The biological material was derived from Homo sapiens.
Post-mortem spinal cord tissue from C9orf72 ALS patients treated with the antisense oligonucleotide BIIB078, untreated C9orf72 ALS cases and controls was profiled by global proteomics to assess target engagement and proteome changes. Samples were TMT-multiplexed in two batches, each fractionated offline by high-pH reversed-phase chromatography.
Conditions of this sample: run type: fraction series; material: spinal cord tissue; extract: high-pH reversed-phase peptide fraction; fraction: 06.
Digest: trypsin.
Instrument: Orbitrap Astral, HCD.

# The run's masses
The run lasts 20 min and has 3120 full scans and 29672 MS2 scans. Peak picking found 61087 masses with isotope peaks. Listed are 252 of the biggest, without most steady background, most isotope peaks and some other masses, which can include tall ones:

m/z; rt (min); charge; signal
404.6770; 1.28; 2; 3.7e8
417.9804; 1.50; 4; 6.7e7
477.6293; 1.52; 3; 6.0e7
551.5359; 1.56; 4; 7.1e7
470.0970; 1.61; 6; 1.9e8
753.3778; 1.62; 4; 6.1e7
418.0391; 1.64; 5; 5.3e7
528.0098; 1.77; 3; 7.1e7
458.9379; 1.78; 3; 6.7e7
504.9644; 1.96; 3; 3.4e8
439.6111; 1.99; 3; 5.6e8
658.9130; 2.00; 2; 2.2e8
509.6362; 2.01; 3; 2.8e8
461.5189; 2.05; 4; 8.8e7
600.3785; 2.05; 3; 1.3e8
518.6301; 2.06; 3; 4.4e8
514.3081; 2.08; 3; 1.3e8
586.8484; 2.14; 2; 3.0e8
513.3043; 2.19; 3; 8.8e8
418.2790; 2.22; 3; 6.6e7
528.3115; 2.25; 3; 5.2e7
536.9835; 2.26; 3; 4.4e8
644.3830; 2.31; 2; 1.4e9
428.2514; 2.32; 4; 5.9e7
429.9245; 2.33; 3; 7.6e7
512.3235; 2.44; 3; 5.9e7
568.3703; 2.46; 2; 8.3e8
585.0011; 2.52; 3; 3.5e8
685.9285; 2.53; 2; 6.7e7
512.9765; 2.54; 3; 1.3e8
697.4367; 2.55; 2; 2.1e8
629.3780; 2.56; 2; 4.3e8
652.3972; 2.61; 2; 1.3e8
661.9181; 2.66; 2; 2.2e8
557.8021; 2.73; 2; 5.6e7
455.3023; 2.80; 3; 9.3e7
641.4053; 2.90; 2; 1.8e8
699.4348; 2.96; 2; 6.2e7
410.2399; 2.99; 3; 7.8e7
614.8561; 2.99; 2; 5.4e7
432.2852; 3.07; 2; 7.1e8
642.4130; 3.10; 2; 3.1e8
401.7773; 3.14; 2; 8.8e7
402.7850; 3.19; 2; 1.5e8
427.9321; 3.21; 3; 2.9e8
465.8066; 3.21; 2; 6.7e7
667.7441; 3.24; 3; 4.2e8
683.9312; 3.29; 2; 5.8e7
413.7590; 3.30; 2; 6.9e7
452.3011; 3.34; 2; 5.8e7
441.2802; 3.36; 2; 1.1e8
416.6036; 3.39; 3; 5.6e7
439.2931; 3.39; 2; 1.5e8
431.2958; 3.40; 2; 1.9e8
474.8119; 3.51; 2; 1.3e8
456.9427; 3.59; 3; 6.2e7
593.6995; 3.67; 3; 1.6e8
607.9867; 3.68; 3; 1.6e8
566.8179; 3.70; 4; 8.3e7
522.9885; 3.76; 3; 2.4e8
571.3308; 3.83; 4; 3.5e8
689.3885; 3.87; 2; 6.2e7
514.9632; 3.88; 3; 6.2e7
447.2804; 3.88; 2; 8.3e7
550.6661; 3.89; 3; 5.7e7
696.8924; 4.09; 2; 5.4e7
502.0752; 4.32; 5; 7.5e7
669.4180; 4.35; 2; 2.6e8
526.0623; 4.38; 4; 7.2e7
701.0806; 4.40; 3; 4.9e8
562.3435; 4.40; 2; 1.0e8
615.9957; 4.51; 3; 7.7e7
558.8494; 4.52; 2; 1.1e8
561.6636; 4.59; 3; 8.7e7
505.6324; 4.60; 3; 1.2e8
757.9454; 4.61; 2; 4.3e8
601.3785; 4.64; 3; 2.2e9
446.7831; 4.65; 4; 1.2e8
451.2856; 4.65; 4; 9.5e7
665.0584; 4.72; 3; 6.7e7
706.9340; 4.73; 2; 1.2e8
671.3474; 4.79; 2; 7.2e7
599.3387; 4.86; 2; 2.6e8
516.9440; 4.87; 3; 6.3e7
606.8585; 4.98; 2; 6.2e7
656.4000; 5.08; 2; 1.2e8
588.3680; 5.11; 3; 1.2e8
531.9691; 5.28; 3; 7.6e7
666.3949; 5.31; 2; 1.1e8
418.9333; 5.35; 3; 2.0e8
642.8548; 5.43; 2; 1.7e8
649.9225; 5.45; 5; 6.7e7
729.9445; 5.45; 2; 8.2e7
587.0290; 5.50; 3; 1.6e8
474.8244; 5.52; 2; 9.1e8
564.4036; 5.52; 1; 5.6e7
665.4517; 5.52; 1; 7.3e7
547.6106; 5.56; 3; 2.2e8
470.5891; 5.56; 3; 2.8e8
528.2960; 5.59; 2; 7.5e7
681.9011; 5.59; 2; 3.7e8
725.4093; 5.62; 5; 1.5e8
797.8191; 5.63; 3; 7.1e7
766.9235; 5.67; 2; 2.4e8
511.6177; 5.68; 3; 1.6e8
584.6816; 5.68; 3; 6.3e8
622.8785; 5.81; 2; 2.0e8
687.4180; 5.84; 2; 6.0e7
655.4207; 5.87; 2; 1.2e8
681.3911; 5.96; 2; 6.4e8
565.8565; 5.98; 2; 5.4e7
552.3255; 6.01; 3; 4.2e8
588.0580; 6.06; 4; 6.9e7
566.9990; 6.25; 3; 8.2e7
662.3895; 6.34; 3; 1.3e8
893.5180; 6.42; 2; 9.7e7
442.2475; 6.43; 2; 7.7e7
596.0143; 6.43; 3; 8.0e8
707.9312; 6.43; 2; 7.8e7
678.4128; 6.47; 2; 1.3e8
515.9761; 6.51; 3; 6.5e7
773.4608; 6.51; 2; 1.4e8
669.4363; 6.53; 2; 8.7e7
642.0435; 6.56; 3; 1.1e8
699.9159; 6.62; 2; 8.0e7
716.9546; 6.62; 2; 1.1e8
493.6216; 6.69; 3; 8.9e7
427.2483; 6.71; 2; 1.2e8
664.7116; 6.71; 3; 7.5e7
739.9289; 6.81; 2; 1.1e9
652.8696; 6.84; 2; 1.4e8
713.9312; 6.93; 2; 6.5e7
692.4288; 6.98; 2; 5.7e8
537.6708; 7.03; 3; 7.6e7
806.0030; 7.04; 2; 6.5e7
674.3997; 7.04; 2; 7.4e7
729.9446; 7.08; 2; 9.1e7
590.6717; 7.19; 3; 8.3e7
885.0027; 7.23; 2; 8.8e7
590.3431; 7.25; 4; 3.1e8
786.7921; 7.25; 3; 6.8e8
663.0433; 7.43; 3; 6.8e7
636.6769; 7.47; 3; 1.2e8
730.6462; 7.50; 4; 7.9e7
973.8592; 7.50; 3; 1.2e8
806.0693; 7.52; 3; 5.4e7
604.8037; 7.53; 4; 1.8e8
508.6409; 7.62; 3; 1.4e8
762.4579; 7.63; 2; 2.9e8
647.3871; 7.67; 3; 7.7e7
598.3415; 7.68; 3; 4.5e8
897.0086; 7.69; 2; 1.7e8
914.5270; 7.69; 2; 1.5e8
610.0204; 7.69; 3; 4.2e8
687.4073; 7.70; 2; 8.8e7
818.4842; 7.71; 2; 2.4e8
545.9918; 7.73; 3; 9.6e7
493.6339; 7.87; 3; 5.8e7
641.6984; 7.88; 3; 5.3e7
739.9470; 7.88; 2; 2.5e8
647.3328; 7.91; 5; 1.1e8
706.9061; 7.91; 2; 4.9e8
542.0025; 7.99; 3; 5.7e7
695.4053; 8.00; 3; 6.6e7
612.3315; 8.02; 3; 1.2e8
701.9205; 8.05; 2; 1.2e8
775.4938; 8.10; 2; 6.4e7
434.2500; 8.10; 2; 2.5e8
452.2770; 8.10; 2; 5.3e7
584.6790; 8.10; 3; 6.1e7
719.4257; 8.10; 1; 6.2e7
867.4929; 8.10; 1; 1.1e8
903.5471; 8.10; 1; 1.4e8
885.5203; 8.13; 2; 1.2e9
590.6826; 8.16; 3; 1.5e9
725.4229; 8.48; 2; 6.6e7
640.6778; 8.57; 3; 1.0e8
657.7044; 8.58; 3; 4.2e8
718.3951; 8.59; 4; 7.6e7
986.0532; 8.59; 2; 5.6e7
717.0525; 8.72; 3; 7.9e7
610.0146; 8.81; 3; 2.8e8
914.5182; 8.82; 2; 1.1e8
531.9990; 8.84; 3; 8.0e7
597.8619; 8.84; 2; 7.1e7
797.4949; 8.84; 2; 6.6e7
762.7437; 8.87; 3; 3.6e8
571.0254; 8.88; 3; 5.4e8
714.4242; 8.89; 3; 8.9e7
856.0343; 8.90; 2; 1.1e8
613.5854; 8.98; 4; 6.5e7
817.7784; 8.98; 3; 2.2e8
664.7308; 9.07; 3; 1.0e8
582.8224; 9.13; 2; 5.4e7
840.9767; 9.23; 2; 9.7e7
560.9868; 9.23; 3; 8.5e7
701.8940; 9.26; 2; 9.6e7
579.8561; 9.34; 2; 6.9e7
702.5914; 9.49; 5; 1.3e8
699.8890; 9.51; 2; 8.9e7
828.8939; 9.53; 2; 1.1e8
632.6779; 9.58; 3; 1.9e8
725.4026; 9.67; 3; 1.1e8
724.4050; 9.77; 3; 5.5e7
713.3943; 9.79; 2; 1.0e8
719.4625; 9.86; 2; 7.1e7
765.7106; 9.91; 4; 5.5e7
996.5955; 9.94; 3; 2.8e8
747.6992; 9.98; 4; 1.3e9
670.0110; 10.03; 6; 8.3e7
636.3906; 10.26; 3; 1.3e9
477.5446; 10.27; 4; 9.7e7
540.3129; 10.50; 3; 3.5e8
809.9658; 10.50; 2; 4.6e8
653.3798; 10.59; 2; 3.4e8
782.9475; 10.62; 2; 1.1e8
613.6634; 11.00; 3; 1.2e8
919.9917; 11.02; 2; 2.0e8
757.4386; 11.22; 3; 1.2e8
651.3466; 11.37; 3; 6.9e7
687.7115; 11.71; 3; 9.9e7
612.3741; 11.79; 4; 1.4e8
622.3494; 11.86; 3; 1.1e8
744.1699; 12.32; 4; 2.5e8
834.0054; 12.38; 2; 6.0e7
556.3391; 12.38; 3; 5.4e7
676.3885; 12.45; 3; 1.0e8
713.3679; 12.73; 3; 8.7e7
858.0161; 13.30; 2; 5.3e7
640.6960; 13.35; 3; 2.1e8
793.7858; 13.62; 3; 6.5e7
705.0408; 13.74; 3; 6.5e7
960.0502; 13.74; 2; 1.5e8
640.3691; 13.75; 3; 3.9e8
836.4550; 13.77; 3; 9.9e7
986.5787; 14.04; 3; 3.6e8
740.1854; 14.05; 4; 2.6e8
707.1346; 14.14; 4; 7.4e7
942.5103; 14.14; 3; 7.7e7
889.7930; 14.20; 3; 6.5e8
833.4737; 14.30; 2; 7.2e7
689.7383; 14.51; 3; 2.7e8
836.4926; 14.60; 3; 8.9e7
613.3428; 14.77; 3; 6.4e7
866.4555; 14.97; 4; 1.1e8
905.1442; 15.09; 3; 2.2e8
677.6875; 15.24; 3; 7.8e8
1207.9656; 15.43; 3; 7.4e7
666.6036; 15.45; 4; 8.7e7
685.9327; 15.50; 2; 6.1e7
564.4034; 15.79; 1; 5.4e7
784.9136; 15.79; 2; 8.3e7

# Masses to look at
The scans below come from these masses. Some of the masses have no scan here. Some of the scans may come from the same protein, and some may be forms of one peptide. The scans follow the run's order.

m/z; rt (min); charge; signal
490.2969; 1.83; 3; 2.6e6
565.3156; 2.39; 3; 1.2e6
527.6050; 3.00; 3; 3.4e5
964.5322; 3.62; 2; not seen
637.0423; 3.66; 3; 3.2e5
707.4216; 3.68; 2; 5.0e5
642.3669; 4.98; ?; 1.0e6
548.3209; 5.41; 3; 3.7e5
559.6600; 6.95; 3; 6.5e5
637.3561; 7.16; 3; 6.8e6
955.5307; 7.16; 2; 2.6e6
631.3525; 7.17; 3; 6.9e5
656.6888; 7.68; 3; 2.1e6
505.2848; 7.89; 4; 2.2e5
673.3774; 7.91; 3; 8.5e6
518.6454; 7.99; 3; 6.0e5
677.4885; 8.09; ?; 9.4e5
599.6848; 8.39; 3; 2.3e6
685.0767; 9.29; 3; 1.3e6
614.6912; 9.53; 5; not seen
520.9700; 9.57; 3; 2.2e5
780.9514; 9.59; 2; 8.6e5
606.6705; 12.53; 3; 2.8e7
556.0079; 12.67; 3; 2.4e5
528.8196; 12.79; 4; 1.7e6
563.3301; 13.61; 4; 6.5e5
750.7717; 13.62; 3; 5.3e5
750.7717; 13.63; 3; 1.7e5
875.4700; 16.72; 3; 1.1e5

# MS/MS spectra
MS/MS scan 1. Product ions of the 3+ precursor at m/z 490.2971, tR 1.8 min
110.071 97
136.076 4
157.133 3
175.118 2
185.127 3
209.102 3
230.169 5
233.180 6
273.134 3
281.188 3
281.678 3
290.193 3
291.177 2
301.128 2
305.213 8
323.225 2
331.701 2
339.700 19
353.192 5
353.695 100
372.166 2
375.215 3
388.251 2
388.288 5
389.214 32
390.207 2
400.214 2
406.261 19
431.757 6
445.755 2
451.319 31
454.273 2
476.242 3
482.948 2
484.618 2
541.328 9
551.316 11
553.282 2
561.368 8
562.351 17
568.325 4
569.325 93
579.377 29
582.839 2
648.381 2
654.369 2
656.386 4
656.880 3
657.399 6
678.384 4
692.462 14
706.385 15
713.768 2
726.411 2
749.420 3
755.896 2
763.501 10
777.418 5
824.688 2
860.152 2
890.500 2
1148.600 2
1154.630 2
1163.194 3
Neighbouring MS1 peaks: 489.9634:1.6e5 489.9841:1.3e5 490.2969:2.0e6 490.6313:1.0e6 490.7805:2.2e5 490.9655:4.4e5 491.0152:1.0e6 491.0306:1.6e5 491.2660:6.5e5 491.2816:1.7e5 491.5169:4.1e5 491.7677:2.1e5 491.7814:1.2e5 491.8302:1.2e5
Ranked matches:
1. [+304.2071]-TYHAIQK[+304.2071]	firm, 98%
Labelled peaks: 110.071 (Imm-H), 136.076 (Imm-Y), 157.133 (int. AI-CO), 185.127 (int. AI), 209.102 (int. HA), 273.134 (int. YH-CO), 281.678 (y2-NH3 2+), 290.193 (y2 2+), 301.128 (int. YH), 305.213 (whole tag), 353.695 (b3 2+), 372.166 (int. YHA), 389.214 (b4 2+), 406.261 (b1), 445.755 (b5 2+), 451.319 (y1), 484.618 (prec-NH3 3+), 541.328 (a2), 551.316 (b2-H2O), 561.368 (y2-H2O), 562.351 (y2-NH3), 569.325 (b2), 579.377 (y2), 678.384 (a3), 692.462 (y3), 706.385 (b3), 763.501 (y4), 777.418 (b4), 890.500 (b5)

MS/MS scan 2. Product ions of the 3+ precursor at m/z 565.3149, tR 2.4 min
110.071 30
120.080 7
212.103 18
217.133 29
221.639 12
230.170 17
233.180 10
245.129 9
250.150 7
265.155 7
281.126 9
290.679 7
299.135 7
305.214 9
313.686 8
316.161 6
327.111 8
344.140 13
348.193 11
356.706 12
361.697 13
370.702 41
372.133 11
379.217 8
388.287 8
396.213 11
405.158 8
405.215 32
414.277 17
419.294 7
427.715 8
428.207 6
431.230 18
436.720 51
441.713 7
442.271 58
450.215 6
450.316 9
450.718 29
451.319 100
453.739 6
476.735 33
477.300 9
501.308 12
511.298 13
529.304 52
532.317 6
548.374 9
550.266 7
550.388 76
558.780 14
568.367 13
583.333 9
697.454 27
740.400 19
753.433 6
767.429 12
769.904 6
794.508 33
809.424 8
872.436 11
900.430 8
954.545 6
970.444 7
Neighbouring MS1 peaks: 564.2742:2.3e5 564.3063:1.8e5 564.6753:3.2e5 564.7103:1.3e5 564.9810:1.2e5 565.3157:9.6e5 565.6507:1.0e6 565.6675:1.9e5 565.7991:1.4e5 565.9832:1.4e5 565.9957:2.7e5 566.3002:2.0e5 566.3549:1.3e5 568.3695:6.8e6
Ranked matches:
1. [+304.2071]-HSPNC[+57.0215]PFVK[+304.2071]	firm, 99%
Labelled peaks: 110.071 (Imm-H), 120.080 (Imm-F), 212.103 (int. PN), 217.133 (int. PF-CO), 221.639 (b1 2+), 245.129 (int. PF), 265.155 (b2 2+), 281.126 (int. SPN-H2O), 299.135 (int. SPN), 305.214 (whole tag), 361.697 (b4-H2O 2+), 370.702 (b4 2+), 372.133 (int. PNC[+57.0215]), 405.158 (int. C[+57.0215]PF), 414.277 (a1), 441.713 (b5-H2O 2+), 442.271 (b1), 450.718 (b5 2+), 451.319 (y1), 501.308 (a2), 511.298 (b2-H2O), 529.304 (b2), 550.388 (y2), 697.454 (y3), 740.400 (b4), 794.508 (y4), 872.436 (a5), 900.430 (b5), 954.545 (y5)

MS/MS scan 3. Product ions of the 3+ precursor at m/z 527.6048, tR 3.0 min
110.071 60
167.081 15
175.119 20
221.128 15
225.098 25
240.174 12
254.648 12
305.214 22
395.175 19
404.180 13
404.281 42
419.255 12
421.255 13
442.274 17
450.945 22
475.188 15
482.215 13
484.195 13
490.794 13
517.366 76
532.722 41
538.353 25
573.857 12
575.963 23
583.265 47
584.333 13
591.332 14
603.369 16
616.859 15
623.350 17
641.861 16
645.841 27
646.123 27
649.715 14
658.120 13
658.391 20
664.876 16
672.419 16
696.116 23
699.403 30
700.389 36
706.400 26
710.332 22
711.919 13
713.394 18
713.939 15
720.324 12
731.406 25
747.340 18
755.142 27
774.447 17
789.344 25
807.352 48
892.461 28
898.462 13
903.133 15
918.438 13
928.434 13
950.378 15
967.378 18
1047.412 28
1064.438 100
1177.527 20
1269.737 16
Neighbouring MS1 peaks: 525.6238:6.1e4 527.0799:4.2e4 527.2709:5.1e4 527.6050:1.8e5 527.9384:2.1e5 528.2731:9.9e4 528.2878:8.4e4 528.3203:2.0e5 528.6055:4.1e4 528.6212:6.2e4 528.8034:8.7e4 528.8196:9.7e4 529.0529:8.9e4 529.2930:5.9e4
Ranked matches:
1. [+304.2071]-VLPC[+57.0215]SHTFC[+57.0215]R	firm, 99%
Labelled peaks: 110.071 (Imm-H), 175.119 (y1), 225.098 (int. SH), 305.214 (whole tag), 395.175 (y6-H2O 2+), 404.180 (y6 2+), 404.281 (b1), 475.188 (y7-H2O 2+), 482.215 (y3), 484.195 (y7 2+), 517.366 (b2), 532.722 (y8 2+), 583.265 (y4), 720.324 (y5), 774.447 (b4), 789.344 (y6-H2O), 807.352 (y6), 967.378 (y7), 1047.412 (y8-NH3), 1064.438 (y8), 1177.527 (y9)

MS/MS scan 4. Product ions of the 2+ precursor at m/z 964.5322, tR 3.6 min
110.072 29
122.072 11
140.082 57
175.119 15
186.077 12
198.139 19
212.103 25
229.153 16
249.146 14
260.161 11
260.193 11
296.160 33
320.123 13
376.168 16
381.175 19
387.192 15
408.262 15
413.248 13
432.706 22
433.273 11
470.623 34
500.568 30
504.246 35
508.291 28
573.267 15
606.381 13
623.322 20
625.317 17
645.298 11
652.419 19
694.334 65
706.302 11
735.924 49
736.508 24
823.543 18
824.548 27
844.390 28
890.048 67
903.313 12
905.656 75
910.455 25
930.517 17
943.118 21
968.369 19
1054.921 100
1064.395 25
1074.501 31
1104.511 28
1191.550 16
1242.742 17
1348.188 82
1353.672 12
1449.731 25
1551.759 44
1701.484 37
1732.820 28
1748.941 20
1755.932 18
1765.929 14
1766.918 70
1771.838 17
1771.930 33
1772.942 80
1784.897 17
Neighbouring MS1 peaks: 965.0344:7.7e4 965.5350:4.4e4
Ranked matches:
1. [+304.2071]-K[+304.2071]SPSPEFSGMPR	good, 90%
Labelled peaks: 175.119 (y1), 694.334 (y6), 824.548 (b2), 1104.511 (y10), 1191.550 (y11)

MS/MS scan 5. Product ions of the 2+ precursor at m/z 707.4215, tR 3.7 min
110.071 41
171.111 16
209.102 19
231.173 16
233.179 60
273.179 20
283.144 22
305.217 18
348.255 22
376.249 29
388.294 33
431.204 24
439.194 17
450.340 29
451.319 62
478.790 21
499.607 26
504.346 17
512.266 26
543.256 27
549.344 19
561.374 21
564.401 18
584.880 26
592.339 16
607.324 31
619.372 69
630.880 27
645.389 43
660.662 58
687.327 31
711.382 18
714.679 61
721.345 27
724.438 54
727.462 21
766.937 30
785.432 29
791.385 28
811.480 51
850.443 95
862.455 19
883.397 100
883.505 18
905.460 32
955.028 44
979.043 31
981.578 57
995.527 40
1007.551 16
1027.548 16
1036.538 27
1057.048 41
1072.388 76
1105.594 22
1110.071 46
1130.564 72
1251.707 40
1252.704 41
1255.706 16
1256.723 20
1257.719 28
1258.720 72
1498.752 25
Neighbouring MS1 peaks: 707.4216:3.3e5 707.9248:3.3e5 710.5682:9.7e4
Ranked matches:
1. [+304.2071]-AGVSAC[+57.0215]IK[+304.2071]	firm, 98%
Labelled peaks: 348.255 (a1), 376.249 (b1), 451.319 (y1), 504.346 (a3), 564.401 (y2), 619.372 (b4), 724.438 (y3), 850.443 (b6), 981.578 (y6)

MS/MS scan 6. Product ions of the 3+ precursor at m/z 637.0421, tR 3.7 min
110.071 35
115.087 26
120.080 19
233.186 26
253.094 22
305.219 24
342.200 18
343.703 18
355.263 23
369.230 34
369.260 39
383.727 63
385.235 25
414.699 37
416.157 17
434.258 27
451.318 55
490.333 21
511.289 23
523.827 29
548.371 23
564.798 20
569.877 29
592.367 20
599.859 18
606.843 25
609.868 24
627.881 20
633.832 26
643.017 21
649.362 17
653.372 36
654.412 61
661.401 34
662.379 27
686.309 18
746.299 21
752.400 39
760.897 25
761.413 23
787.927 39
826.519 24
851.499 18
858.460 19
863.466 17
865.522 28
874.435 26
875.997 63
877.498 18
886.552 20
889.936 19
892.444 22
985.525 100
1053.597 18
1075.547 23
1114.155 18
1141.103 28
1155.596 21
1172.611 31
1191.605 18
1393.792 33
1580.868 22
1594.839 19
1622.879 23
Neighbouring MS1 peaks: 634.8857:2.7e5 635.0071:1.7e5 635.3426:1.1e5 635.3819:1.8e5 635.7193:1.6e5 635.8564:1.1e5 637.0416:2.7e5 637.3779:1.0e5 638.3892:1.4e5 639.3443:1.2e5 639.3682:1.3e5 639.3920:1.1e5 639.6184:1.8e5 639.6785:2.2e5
Ranked matches: none found

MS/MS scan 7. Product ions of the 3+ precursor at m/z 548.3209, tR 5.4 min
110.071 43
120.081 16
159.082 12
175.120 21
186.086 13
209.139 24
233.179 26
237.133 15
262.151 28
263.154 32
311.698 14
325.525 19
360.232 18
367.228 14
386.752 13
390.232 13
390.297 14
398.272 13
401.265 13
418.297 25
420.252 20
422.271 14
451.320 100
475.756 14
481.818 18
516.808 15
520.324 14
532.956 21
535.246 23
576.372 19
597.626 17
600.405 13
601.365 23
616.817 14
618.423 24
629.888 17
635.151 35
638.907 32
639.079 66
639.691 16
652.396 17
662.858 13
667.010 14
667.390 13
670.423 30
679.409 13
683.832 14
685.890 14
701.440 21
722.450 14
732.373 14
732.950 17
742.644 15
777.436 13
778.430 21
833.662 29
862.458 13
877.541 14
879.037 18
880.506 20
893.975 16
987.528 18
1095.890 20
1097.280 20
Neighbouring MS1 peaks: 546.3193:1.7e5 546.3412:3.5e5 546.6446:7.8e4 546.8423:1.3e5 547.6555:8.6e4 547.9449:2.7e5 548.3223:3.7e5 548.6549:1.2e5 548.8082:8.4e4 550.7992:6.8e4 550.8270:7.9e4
Ranked matches:
1. [+304.2071]-LLSATGESEK[+304.2071]	good, 90%
Labelled peaks: 390.297 (a1), 418.297 (b1), 451.320 (y1), 600.405 (b3-H2O), 618.423 (b3), 667.390 (y3), 778.430 (y4-H2O)

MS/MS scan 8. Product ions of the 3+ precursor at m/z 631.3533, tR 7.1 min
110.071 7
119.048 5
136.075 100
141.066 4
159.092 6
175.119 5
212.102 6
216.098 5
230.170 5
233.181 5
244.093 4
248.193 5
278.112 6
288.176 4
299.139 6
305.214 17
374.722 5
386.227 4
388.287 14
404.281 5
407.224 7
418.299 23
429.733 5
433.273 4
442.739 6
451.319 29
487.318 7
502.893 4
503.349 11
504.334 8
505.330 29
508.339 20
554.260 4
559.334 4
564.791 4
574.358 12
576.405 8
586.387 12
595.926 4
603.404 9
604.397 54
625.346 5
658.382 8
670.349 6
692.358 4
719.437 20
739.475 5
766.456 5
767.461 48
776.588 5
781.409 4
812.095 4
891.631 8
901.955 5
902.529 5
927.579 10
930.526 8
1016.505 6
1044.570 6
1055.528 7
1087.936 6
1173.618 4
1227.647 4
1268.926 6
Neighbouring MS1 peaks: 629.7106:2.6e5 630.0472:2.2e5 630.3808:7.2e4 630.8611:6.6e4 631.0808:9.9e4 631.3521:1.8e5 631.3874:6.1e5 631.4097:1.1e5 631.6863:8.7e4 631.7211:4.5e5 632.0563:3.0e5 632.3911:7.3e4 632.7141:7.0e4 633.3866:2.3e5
Ranked matches:
1. [+304.2071]-ISVYYNEAT[-18.0106]GGK[+304.2071]	good, 85%
Labelled peaks: 136.075 (Imm-Y), 141.066 (int. T[-18.0106]G), 212.102 (int. AT[-18.0106]G), 216.098 (int. NE-CO), 244.093 (int. NE), 278.112 (int. YN), 305.214 (whole tag), 418.299 (b1), 451.319 (y1), 487.318 (b2-H2O), 505.330 (b2), 508.339 (y2), 576.405 (a3), 586.387 (b3-H2O), 604.397 (b3), 625.346 (prec-H2O 3+), 719.437 (y5), 767.461 (b4), 902.529 (a5), 930.526 (b5), 1044.570 (b6), 1173.618 (b7)

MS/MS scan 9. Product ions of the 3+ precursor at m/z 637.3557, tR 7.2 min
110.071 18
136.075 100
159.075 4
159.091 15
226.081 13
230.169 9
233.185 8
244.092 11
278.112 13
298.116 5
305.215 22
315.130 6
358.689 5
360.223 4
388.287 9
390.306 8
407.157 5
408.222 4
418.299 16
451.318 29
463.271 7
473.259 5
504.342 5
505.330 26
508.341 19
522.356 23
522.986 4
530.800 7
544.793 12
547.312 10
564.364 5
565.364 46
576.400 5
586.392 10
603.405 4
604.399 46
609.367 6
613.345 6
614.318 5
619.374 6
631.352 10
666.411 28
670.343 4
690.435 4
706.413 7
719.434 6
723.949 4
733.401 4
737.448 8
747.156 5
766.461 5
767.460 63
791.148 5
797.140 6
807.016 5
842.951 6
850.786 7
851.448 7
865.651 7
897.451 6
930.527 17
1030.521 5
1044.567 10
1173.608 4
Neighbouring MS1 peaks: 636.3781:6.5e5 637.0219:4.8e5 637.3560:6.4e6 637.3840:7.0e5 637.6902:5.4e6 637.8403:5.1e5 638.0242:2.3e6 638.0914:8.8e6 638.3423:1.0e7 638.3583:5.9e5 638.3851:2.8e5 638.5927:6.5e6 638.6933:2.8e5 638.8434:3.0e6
Against scan 8, this peptide measures about 18.01 Da heavier. Shared peaks include scan 8's b2, b3, b4, b5, b6, b7, y1 and y2. Shifted by that mass: that scan's y5 to 737.448.
Ranked matches:
1. [+304.2071]-ISVYYNEATGGK[+304.2071]	firm, 99%
Labelled peaks: 136.075 (Imm-Y), 159.075 (int. TG), 226.081 (int. NE-H2O), 244.092 (int. NE), 278.112 (int. YN), 305.215 (whole tag), 315.130 (int. NEA), 360.223 (y5-H2O 2+), 390.306 (a1), 407.157 (int. YNE), 418.299 (b1), 451.318 (y1), 505.330 (b2), 508.341 (y2), 565.364 (y3), 576.400 (a3), 586.392 (b3-H2O), 604.399 (b3), 631.352 (prec-H2O 3+), 666.411 (y4), 719.434 (y5-H2O), 737.448 (y5), 767.460 (b4), 930.527 (b5), 1044.567 (b6), 1173.608 (b7)

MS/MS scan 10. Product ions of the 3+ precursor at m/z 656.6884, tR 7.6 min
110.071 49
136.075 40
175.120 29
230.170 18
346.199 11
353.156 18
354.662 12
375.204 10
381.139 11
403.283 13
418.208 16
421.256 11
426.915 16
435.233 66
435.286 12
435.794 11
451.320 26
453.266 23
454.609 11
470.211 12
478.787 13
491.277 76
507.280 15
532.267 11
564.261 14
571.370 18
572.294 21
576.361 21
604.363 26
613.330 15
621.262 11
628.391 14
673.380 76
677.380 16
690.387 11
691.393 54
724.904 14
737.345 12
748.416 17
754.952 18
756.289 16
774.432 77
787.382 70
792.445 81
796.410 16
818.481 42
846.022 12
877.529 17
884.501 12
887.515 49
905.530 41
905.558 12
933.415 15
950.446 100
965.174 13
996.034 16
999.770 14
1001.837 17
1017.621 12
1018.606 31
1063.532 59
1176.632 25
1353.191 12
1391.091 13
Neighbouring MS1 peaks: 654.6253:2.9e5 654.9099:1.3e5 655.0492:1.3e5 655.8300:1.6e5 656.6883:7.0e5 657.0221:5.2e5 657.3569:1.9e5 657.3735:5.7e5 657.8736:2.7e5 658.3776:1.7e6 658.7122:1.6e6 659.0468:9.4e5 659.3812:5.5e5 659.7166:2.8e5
Ranked matches:
1. [+304.2071]-GELSTLLYNTHPYR	firm, 99%
Labelled peaks: 110.071 (Imm-H), 136.075 (Imm-Y), 175.120 (y1), 353.156 (int. NTH), 418.208 (y3-NH3), 435.233 (y3), 491.277 (b2), 532.267 (y8 2+), 572.294 (y4), 576.361 (a3), 604.363 (b3), 673.380 (b4-H2O), 691.393 (b4), 774.432 (b5-H2O), 787.382 (y6), 792.445 (b5), 877.529 (a6), 887.515 (b6-H2O), 905.530 (b6), 933.415 (y7-NH3), 950.446 (y7), 1018.606 (b7), 1063.532 (y8), 1176.632 (y9)

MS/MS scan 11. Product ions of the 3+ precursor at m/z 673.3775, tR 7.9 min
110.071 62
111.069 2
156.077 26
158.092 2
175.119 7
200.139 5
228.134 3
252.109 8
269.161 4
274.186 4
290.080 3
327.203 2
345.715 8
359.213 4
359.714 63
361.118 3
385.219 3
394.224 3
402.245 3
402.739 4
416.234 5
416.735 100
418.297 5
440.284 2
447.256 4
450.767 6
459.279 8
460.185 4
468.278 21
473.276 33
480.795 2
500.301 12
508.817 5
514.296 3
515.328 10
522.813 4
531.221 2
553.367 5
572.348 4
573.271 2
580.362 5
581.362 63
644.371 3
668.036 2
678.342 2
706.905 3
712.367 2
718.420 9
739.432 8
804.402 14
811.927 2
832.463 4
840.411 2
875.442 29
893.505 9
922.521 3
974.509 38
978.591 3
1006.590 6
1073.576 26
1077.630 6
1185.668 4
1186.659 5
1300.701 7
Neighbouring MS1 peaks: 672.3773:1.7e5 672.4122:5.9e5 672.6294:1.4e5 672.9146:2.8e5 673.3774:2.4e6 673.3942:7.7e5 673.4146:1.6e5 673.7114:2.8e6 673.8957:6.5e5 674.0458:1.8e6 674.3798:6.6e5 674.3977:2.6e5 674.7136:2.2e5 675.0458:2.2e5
Ranked matches:
1. [+304.2071]-YIHNLVVAC[+57.0215]EIQVR	firm, 99%
Labelled peaks: 110.071 (Imm-H), 158.092 (y1-NH3), 175.119 (y1), 200.139 (int. NL-CO), 228.134 (int. NL), 252.109 (int. HN), 274.186 (y2), 290.080 (int. C[+57.0215]E), 327.203 (int. NLV), 359.714 (b3 2+), 361.118 (int. AC[+57.0215]E), 385.219 (y3-NH3), 402.245 (y3), 416.735 (b4 2+), 440.284 (a1), 460.185 (int. VAC[+57.0215]E), 468.278 (b1), 473.276 (b5 2+), 514.296 (b6-NH3 2+), 515.328 (y4), 522.813 (b6 2+), 531.221 (int. C[+57.0215]EIQ), 553.367 (a2), 572.348 (b7 2+), 581.362 (b2), 644.371 (y5), 718.420 (b3), 804.402 (y6), 832.463 (b4), 875.442 (y7), 974.509 (y8), 1073.576 (y9), 1186.659 (y10), 1300.701 (y11)

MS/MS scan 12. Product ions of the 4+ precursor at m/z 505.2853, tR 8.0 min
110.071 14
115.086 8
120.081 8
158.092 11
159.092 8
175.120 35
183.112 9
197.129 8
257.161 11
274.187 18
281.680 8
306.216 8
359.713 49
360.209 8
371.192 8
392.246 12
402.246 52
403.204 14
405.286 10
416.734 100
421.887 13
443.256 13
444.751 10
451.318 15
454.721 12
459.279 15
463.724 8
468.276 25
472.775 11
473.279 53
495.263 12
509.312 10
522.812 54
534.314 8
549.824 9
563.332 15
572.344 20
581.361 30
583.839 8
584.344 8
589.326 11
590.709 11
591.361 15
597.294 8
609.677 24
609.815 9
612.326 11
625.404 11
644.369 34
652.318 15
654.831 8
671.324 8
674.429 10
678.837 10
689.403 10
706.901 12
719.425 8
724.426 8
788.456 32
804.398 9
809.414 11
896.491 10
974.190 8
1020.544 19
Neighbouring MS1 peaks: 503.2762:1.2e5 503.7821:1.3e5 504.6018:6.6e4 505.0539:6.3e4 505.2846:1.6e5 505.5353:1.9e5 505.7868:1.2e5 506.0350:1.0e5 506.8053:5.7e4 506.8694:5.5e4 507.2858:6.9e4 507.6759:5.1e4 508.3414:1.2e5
The same neutral mass as scan 11, in a different charge state and at about the same time. Shared peaks include that scan's b5 2+, b6 2+, b7 2+, y1, y2, y3, y5 and y6.
Ranked matches:
1. [+304.2071]-YIHNLVVAC[+57.0215]EIQVR	firm, 99%
Labelled peaks: 110.071 (Imm-H), 158.092 (y1-NH3), 175.120 (y1), 257.161 (y2-NH3), 274.187 (y2), 359.713 (b3 2+), 371.192 (int. EIQ), 402.246 (y3), 416.734 (b4 2+), 468.276 (b1), 473.279 (b5 2+), 522.812 (b6 2+), 572.344 (b7 2+), 581.361 (b2), 644.369 (y5), 804.398 (y6)

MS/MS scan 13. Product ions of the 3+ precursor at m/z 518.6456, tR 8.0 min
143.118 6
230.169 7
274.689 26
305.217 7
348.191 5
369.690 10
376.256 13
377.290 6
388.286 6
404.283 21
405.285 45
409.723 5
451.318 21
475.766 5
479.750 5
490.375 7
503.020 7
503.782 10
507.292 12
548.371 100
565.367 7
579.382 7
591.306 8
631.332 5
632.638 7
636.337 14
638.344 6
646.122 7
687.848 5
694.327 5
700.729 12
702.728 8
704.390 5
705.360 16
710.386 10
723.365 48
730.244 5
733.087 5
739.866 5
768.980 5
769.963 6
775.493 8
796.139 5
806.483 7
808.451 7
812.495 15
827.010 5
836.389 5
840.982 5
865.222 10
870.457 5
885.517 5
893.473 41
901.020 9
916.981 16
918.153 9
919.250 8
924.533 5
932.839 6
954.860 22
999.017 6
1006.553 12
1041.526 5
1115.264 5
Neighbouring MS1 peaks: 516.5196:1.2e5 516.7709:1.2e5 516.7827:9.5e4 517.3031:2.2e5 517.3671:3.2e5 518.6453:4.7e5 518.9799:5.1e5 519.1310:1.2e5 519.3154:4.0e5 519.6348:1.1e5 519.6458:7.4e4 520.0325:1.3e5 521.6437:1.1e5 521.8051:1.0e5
Ranked matches:
1. [+304.2071]-AMESIGLPK[+304.2071]	firm, 99%
Labelled peaks: 274.689 (y2 2+), 451.318 (y1), 507.292 (b2), 548.371 (y2), 636.337 (b3), 705.360 (b4-H2O), 723.365 (b4), 893.473 (b6), 1006.553 (b7)

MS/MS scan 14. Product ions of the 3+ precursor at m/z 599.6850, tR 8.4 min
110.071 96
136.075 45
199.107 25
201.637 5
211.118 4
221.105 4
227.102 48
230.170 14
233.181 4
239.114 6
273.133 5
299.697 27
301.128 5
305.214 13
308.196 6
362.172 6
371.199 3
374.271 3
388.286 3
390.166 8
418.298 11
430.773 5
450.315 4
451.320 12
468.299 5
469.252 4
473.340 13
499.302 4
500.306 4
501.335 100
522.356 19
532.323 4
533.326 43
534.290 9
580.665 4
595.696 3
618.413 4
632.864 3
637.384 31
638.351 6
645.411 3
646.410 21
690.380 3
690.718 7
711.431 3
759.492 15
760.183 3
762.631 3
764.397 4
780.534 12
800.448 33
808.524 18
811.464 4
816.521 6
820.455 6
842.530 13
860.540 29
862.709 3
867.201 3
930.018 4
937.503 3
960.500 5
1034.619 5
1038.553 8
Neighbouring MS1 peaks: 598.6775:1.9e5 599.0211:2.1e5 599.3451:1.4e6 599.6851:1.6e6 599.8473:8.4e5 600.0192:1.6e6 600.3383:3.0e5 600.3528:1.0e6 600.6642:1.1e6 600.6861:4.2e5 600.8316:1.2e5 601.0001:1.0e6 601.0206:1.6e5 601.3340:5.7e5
Ranked matches:
1. [+304.2071]-IDILTHYDAK[+304.2071]	firm, 99%
Labelled peaks: 110.071 (Imm-H), 136.075 (Imm-Y), 211.118 (int. TH-CO), 221.105 (int. TH-H2O), 239.114 (int. TH), 273.133 (int. HY-CO), 301.128 (int. HY), 305.214 (whole tag), 418.298 (b1), 451.320 (y1), 469.252 (y5 2+), 499.302 (b6 2+), 522.356 (y2), 533.326 (b2), 618.413 (a3), 632.864 (y8 2+), 637.384 (y3), 638.351 (b8 2+), 646.410 (b3), 690.380 (y9 2+), 759.492 (b4), 800.448 (y4), 842.530 (b5-H2O), 860.540 (b5), 937.503 (y5), 1038.553 (y6)

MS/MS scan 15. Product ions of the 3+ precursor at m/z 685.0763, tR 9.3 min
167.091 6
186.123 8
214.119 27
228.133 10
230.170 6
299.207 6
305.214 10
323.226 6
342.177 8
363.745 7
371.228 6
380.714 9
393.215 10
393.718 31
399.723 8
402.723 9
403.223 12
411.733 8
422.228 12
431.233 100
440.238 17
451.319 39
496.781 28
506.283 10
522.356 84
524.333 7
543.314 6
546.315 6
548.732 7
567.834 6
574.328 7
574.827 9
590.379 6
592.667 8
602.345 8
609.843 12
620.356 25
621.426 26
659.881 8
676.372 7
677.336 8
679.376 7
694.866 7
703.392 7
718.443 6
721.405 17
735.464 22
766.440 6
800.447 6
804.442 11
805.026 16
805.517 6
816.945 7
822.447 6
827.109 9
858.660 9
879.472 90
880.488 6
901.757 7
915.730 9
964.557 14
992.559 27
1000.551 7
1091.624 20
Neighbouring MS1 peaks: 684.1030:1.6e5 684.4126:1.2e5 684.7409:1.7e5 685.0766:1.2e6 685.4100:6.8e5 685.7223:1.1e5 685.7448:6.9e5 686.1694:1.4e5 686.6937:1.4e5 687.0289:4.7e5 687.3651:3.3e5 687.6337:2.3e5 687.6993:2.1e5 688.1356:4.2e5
Ranked matches:
1. [+304.2071]-DTVTTGLVGAVNVAK[+304.2071]	firm, 99%
Labelled peaks: 186.123 (int. VN-CO), 214.119 (int. VN), 228.133 (int. VGA), 305.214 (whole tag), 342.177 (int. GAVN), 371.228 (int. TGLV), 451.319 (y1), 522.356 (y2), 602.345 (b3-H2O), 620.356 (b3), 621.426 (y3), 703.392 (b4-H2O), 718.443 (y4-NH3), 721.405 (b4), 735.464 (y4), 804.442 (b5-H2O), 822.447 (b5), 879.472 (b6), 964.557 (a7), 992.559 (b7), 1091.624 (b8)

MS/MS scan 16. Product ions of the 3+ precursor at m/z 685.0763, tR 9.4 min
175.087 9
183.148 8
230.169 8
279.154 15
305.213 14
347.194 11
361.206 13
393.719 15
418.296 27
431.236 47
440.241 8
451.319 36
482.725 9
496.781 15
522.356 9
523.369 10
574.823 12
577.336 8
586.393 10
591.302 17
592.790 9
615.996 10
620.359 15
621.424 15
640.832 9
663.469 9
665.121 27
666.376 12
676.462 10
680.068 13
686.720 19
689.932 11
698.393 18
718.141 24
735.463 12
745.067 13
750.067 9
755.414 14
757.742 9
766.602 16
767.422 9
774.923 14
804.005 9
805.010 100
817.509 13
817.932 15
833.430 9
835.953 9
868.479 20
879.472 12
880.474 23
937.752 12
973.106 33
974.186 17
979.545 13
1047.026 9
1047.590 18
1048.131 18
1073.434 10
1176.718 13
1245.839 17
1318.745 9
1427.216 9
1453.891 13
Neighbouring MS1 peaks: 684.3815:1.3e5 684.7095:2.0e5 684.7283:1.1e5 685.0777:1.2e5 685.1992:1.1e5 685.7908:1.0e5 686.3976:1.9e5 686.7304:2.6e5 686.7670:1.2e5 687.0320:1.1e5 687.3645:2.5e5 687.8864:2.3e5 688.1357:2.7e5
The same precursor as scan 15 and at about the same time. The peaks in common include that scan's b3, b6, y1, y2, y3 and y4.
Ranked matches:
1. [+304.2071]-DTVTTGLVGAVNVAK[+304.2071]	good, 90%
Labelled peaks: 305.213 (whole tag), 451.319 (y1), 522.356 (y2), 620.359 (b3), 621.424 (y3), 735.463 (y4), 879.472 (b6), 1318.745 (b11)

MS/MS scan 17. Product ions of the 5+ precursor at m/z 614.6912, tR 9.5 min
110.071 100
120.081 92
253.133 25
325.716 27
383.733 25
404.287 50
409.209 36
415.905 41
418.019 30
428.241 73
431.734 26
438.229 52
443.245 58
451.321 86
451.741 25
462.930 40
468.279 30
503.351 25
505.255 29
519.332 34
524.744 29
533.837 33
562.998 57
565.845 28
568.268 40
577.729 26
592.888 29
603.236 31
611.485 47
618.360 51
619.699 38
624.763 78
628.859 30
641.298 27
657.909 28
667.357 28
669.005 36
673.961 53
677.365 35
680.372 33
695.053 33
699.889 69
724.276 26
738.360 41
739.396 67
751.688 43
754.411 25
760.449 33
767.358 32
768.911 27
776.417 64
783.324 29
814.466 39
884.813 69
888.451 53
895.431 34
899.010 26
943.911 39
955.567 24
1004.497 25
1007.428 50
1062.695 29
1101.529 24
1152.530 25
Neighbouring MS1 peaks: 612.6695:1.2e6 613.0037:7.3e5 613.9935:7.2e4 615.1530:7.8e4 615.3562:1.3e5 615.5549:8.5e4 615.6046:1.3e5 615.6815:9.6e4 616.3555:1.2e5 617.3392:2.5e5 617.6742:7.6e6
Ranked matches: unknown

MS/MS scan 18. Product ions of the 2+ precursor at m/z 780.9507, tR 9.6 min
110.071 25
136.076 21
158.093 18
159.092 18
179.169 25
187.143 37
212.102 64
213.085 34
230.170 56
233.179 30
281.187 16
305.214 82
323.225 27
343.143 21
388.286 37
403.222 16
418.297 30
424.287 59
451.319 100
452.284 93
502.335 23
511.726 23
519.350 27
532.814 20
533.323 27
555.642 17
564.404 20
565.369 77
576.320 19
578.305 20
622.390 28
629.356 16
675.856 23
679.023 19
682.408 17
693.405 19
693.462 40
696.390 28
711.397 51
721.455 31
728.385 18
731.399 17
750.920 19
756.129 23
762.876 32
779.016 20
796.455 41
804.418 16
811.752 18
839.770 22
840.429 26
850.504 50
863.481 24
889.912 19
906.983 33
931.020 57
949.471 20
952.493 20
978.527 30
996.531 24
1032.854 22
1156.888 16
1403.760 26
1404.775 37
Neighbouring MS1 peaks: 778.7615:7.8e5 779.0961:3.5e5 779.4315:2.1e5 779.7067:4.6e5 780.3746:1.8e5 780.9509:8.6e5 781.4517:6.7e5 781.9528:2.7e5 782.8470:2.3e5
Ranked matches:
1. [+304.2071]-FLGVEMEK[+304.2071]	firm, 99%
Labelled peaks: 305.214 (whole tag), 424.287 (a1), 451.319 (y1), 452.284 (b1), 565.369 (b2), 622.390 (b3), 693.405 (y3-H2O), 693.462 (a4), 711.397 (y3), 721.455 (b4), 840.429 (y4), 850.504 (b5), 978.527 (y6-H2O), 996.531 (y6)

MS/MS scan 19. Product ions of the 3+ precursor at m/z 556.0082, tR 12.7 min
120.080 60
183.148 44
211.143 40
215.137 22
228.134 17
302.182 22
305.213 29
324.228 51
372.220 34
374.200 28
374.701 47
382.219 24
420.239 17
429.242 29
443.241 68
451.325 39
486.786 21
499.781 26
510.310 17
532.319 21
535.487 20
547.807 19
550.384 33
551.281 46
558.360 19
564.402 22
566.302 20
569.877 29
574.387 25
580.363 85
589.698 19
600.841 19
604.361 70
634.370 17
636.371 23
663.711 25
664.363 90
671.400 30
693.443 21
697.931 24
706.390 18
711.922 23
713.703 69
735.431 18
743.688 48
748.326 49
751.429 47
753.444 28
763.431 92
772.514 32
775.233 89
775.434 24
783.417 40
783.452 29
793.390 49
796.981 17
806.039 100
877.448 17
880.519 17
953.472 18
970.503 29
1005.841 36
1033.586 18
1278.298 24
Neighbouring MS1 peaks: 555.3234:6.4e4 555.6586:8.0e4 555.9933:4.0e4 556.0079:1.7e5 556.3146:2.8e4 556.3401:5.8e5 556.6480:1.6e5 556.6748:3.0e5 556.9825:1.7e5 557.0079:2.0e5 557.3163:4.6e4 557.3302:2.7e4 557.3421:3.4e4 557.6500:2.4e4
Ranked matches:
1. [+304.2071]-DMIVPILEK[+304.2071]	firm, 99%
Labelled peaks: 305.213 (whole tag), 420.239 (b1), 551.281 (b2), 580.363 (y2), 636.371 (a3), 664.363 (b3), 693.443 (y3), 763.431 (b4)

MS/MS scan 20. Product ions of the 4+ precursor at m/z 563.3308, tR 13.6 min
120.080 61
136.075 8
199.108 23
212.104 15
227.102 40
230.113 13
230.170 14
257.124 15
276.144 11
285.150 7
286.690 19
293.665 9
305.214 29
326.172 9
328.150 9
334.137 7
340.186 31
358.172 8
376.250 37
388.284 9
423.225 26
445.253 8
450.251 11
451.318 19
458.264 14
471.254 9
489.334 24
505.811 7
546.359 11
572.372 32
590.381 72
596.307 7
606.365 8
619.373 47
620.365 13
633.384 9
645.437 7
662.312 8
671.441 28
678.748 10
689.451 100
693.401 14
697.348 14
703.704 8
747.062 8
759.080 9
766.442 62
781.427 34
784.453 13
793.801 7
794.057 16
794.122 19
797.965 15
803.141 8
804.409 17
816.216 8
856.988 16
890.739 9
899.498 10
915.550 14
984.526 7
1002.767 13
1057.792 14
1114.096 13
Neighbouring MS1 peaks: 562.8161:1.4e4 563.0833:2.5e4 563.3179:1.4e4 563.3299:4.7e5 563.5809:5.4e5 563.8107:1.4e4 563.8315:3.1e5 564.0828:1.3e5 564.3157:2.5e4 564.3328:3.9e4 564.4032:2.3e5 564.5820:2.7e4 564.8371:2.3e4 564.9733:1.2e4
Ranked matches:
1. [+304.2071]-ALTVPELTQQVFD[-18.0106]AK[+304.2071]	good, 85%
Labelled peaks: 120.080 (Imm-F), 199.108 (int. PE-CO), 212.104 (int. TQ-H2O), 227.102 (int. PE), 230.113 (int. TQ), 257.124 (int. QQ), 305.214 (whole tag), 326.172 (int. VPE), 340.186 (int. PEL), 358.172 (int. TQQ), 376.250 (b1), 451.318 (y1), 471.254 (int. LTQQ), 489.334 (b2), 572.372 (b3-H2O), 590.381 (b3), 619.373 (y3), 671.441 (b4-H2O), 689.451 (b4), 697.348 (int. PELTQQ), 766.442 (y4), 781.427 (y11 2+), 915.550 (b6)

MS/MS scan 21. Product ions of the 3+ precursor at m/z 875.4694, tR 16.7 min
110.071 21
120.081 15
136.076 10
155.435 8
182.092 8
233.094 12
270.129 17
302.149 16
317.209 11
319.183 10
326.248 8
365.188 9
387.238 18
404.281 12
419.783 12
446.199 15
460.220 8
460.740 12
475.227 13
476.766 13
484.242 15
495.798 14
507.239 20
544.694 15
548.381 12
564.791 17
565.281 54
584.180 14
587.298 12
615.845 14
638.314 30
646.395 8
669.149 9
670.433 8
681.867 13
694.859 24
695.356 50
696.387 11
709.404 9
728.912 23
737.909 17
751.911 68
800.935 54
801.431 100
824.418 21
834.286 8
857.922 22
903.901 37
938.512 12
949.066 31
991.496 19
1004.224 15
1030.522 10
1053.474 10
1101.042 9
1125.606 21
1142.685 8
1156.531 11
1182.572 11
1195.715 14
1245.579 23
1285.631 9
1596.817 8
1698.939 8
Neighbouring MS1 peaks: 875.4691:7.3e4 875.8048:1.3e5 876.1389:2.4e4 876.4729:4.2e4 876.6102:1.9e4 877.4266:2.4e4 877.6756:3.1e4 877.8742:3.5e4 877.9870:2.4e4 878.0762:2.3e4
Ranked matches:
1. [+304.2071]-VNSEQEHFLIVPFGLLYSEV	fair, 65%
Labelled peaks: 110.071 (Imm-H), 120.081 (Imm-F), 136.076 (Imm-Y), 404.281 (b1), 638.314 (b8 2+), 694.859 (b9 2+), 800.935 (b11 2+), 801.431 (b11 2+ 13C), 991.496 (b6)

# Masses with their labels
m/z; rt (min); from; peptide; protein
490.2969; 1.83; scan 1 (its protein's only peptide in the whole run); [+304.2071]-TYHAIQK[+304.2071]; SUPV3L1 (rests on one peptide)
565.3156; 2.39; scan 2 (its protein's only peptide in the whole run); [+304.2071]-HSPNC[+57.0215]PFVK[+304.2071]; BIRC6 (rests on one peptide)
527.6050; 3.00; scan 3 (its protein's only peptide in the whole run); [+304.2071]-VLPC[+57.0215]SHTFC[+57.0215]R; TRIM59 (or a close relative) (rests on one peptide)
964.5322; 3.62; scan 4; [+304.2071]-K[+304.2071]SPSPEFSGMPR; FOLH1B (or a close relative)
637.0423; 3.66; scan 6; not assigned; -
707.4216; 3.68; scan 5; [+304.2071]-AGVSAC[+57.0215]IK[+304.2071]; TSPAN8
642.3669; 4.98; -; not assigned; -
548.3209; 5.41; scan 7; [+304.2071]-LLSATGESEK[+304.2071]; TSPAN8
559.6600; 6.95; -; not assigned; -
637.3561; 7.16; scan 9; [+304.2071]-ISVYYNEATGGK[+304.2071]; TUBB
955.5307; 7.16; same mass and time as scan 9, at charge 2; [+304.2071]-ISVYYNEATGGK[+304.2071]; TUBB
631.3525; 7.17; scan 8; [+304.2071]-ISVYYNEAT[-18.0106]GGK[+304.2071]; TUBB
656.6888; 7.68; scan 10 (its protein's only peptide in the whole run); [+304.2071]-GELSTLLYNTHPYR; PIGT (rests on one peptide)
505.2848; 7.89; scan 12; [+304.2071]-YIHNLVVAC[+57.0215]EIQVR; ADD1
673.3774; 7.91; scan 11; [+304.2071]-YIHNLVVAC[+57.0215]EIQVR; ADD1
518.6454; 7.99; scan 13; [+304.2071]-AMESIGLPK[+304.2071]; IQGAP2
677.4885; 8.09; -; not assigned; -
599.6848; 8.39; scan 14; [+304.2071]-IDILTHYDAK[+304.2071]; PIP4K2A
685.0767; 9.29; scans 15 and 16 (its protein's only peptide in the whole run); [+304.2071]-DTVTTGLVGAVNVAK[+304.2071]; PLIN4 (rests on one peptide)
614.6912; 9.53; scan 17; not assigned; -
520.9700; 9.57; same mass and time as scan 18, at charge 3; [+304.2071]-FLGVEMEK[+304.2071]; IQGAP2
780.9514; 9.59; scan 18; [+304.2071]-FLGVEMEK[+304.2071]; IQGAP2
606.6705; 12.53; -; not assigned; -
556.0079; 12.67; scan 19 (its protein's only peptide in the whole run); [+304.2071]-DMIVPILEK[+304.2071]; ILK (rests on one peptide)
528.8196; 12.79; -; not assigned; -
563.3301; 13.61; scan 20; [+304.2071]-ALTVPELTQQVFD[-18.0106]AK[+304.2071]; TUBB
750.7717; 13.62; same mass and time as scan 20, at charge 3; [+304.2071]-ALTVPELTQQVFD[-18.0106]AK[+304.2071]; TUBB
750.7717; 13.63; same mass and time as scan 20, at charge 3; [+304.2071]-ALTVPELTQQVFD[-18.0106]AK[+304.2071]; TUBB
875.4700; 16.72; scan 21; [+304.2071]-VNSEQEHFLIVPFGLLYSEV (uncertain); ADD1, if the peptide is right

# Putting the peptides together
- Scans 5 and 7: 2 peptides of Tetraspanin-8 (TSPAN8, P19075). These scans cover residues 2-9 and 127-136 of its 237 residues.
- Scans 8, 9 and 20: 2 peptides of Tubulin beta chain (TUBB, P07437). These scans cover residues 47-58 and 283-297 of its 444 residues.
- Scans 13 and 18: 2 peptides of Ras GTPase-activating-like protein IQGAP2 (IQGAP2, Q13576). These scans cover residues 119-127 and 1525-1532 of its 1575 residues.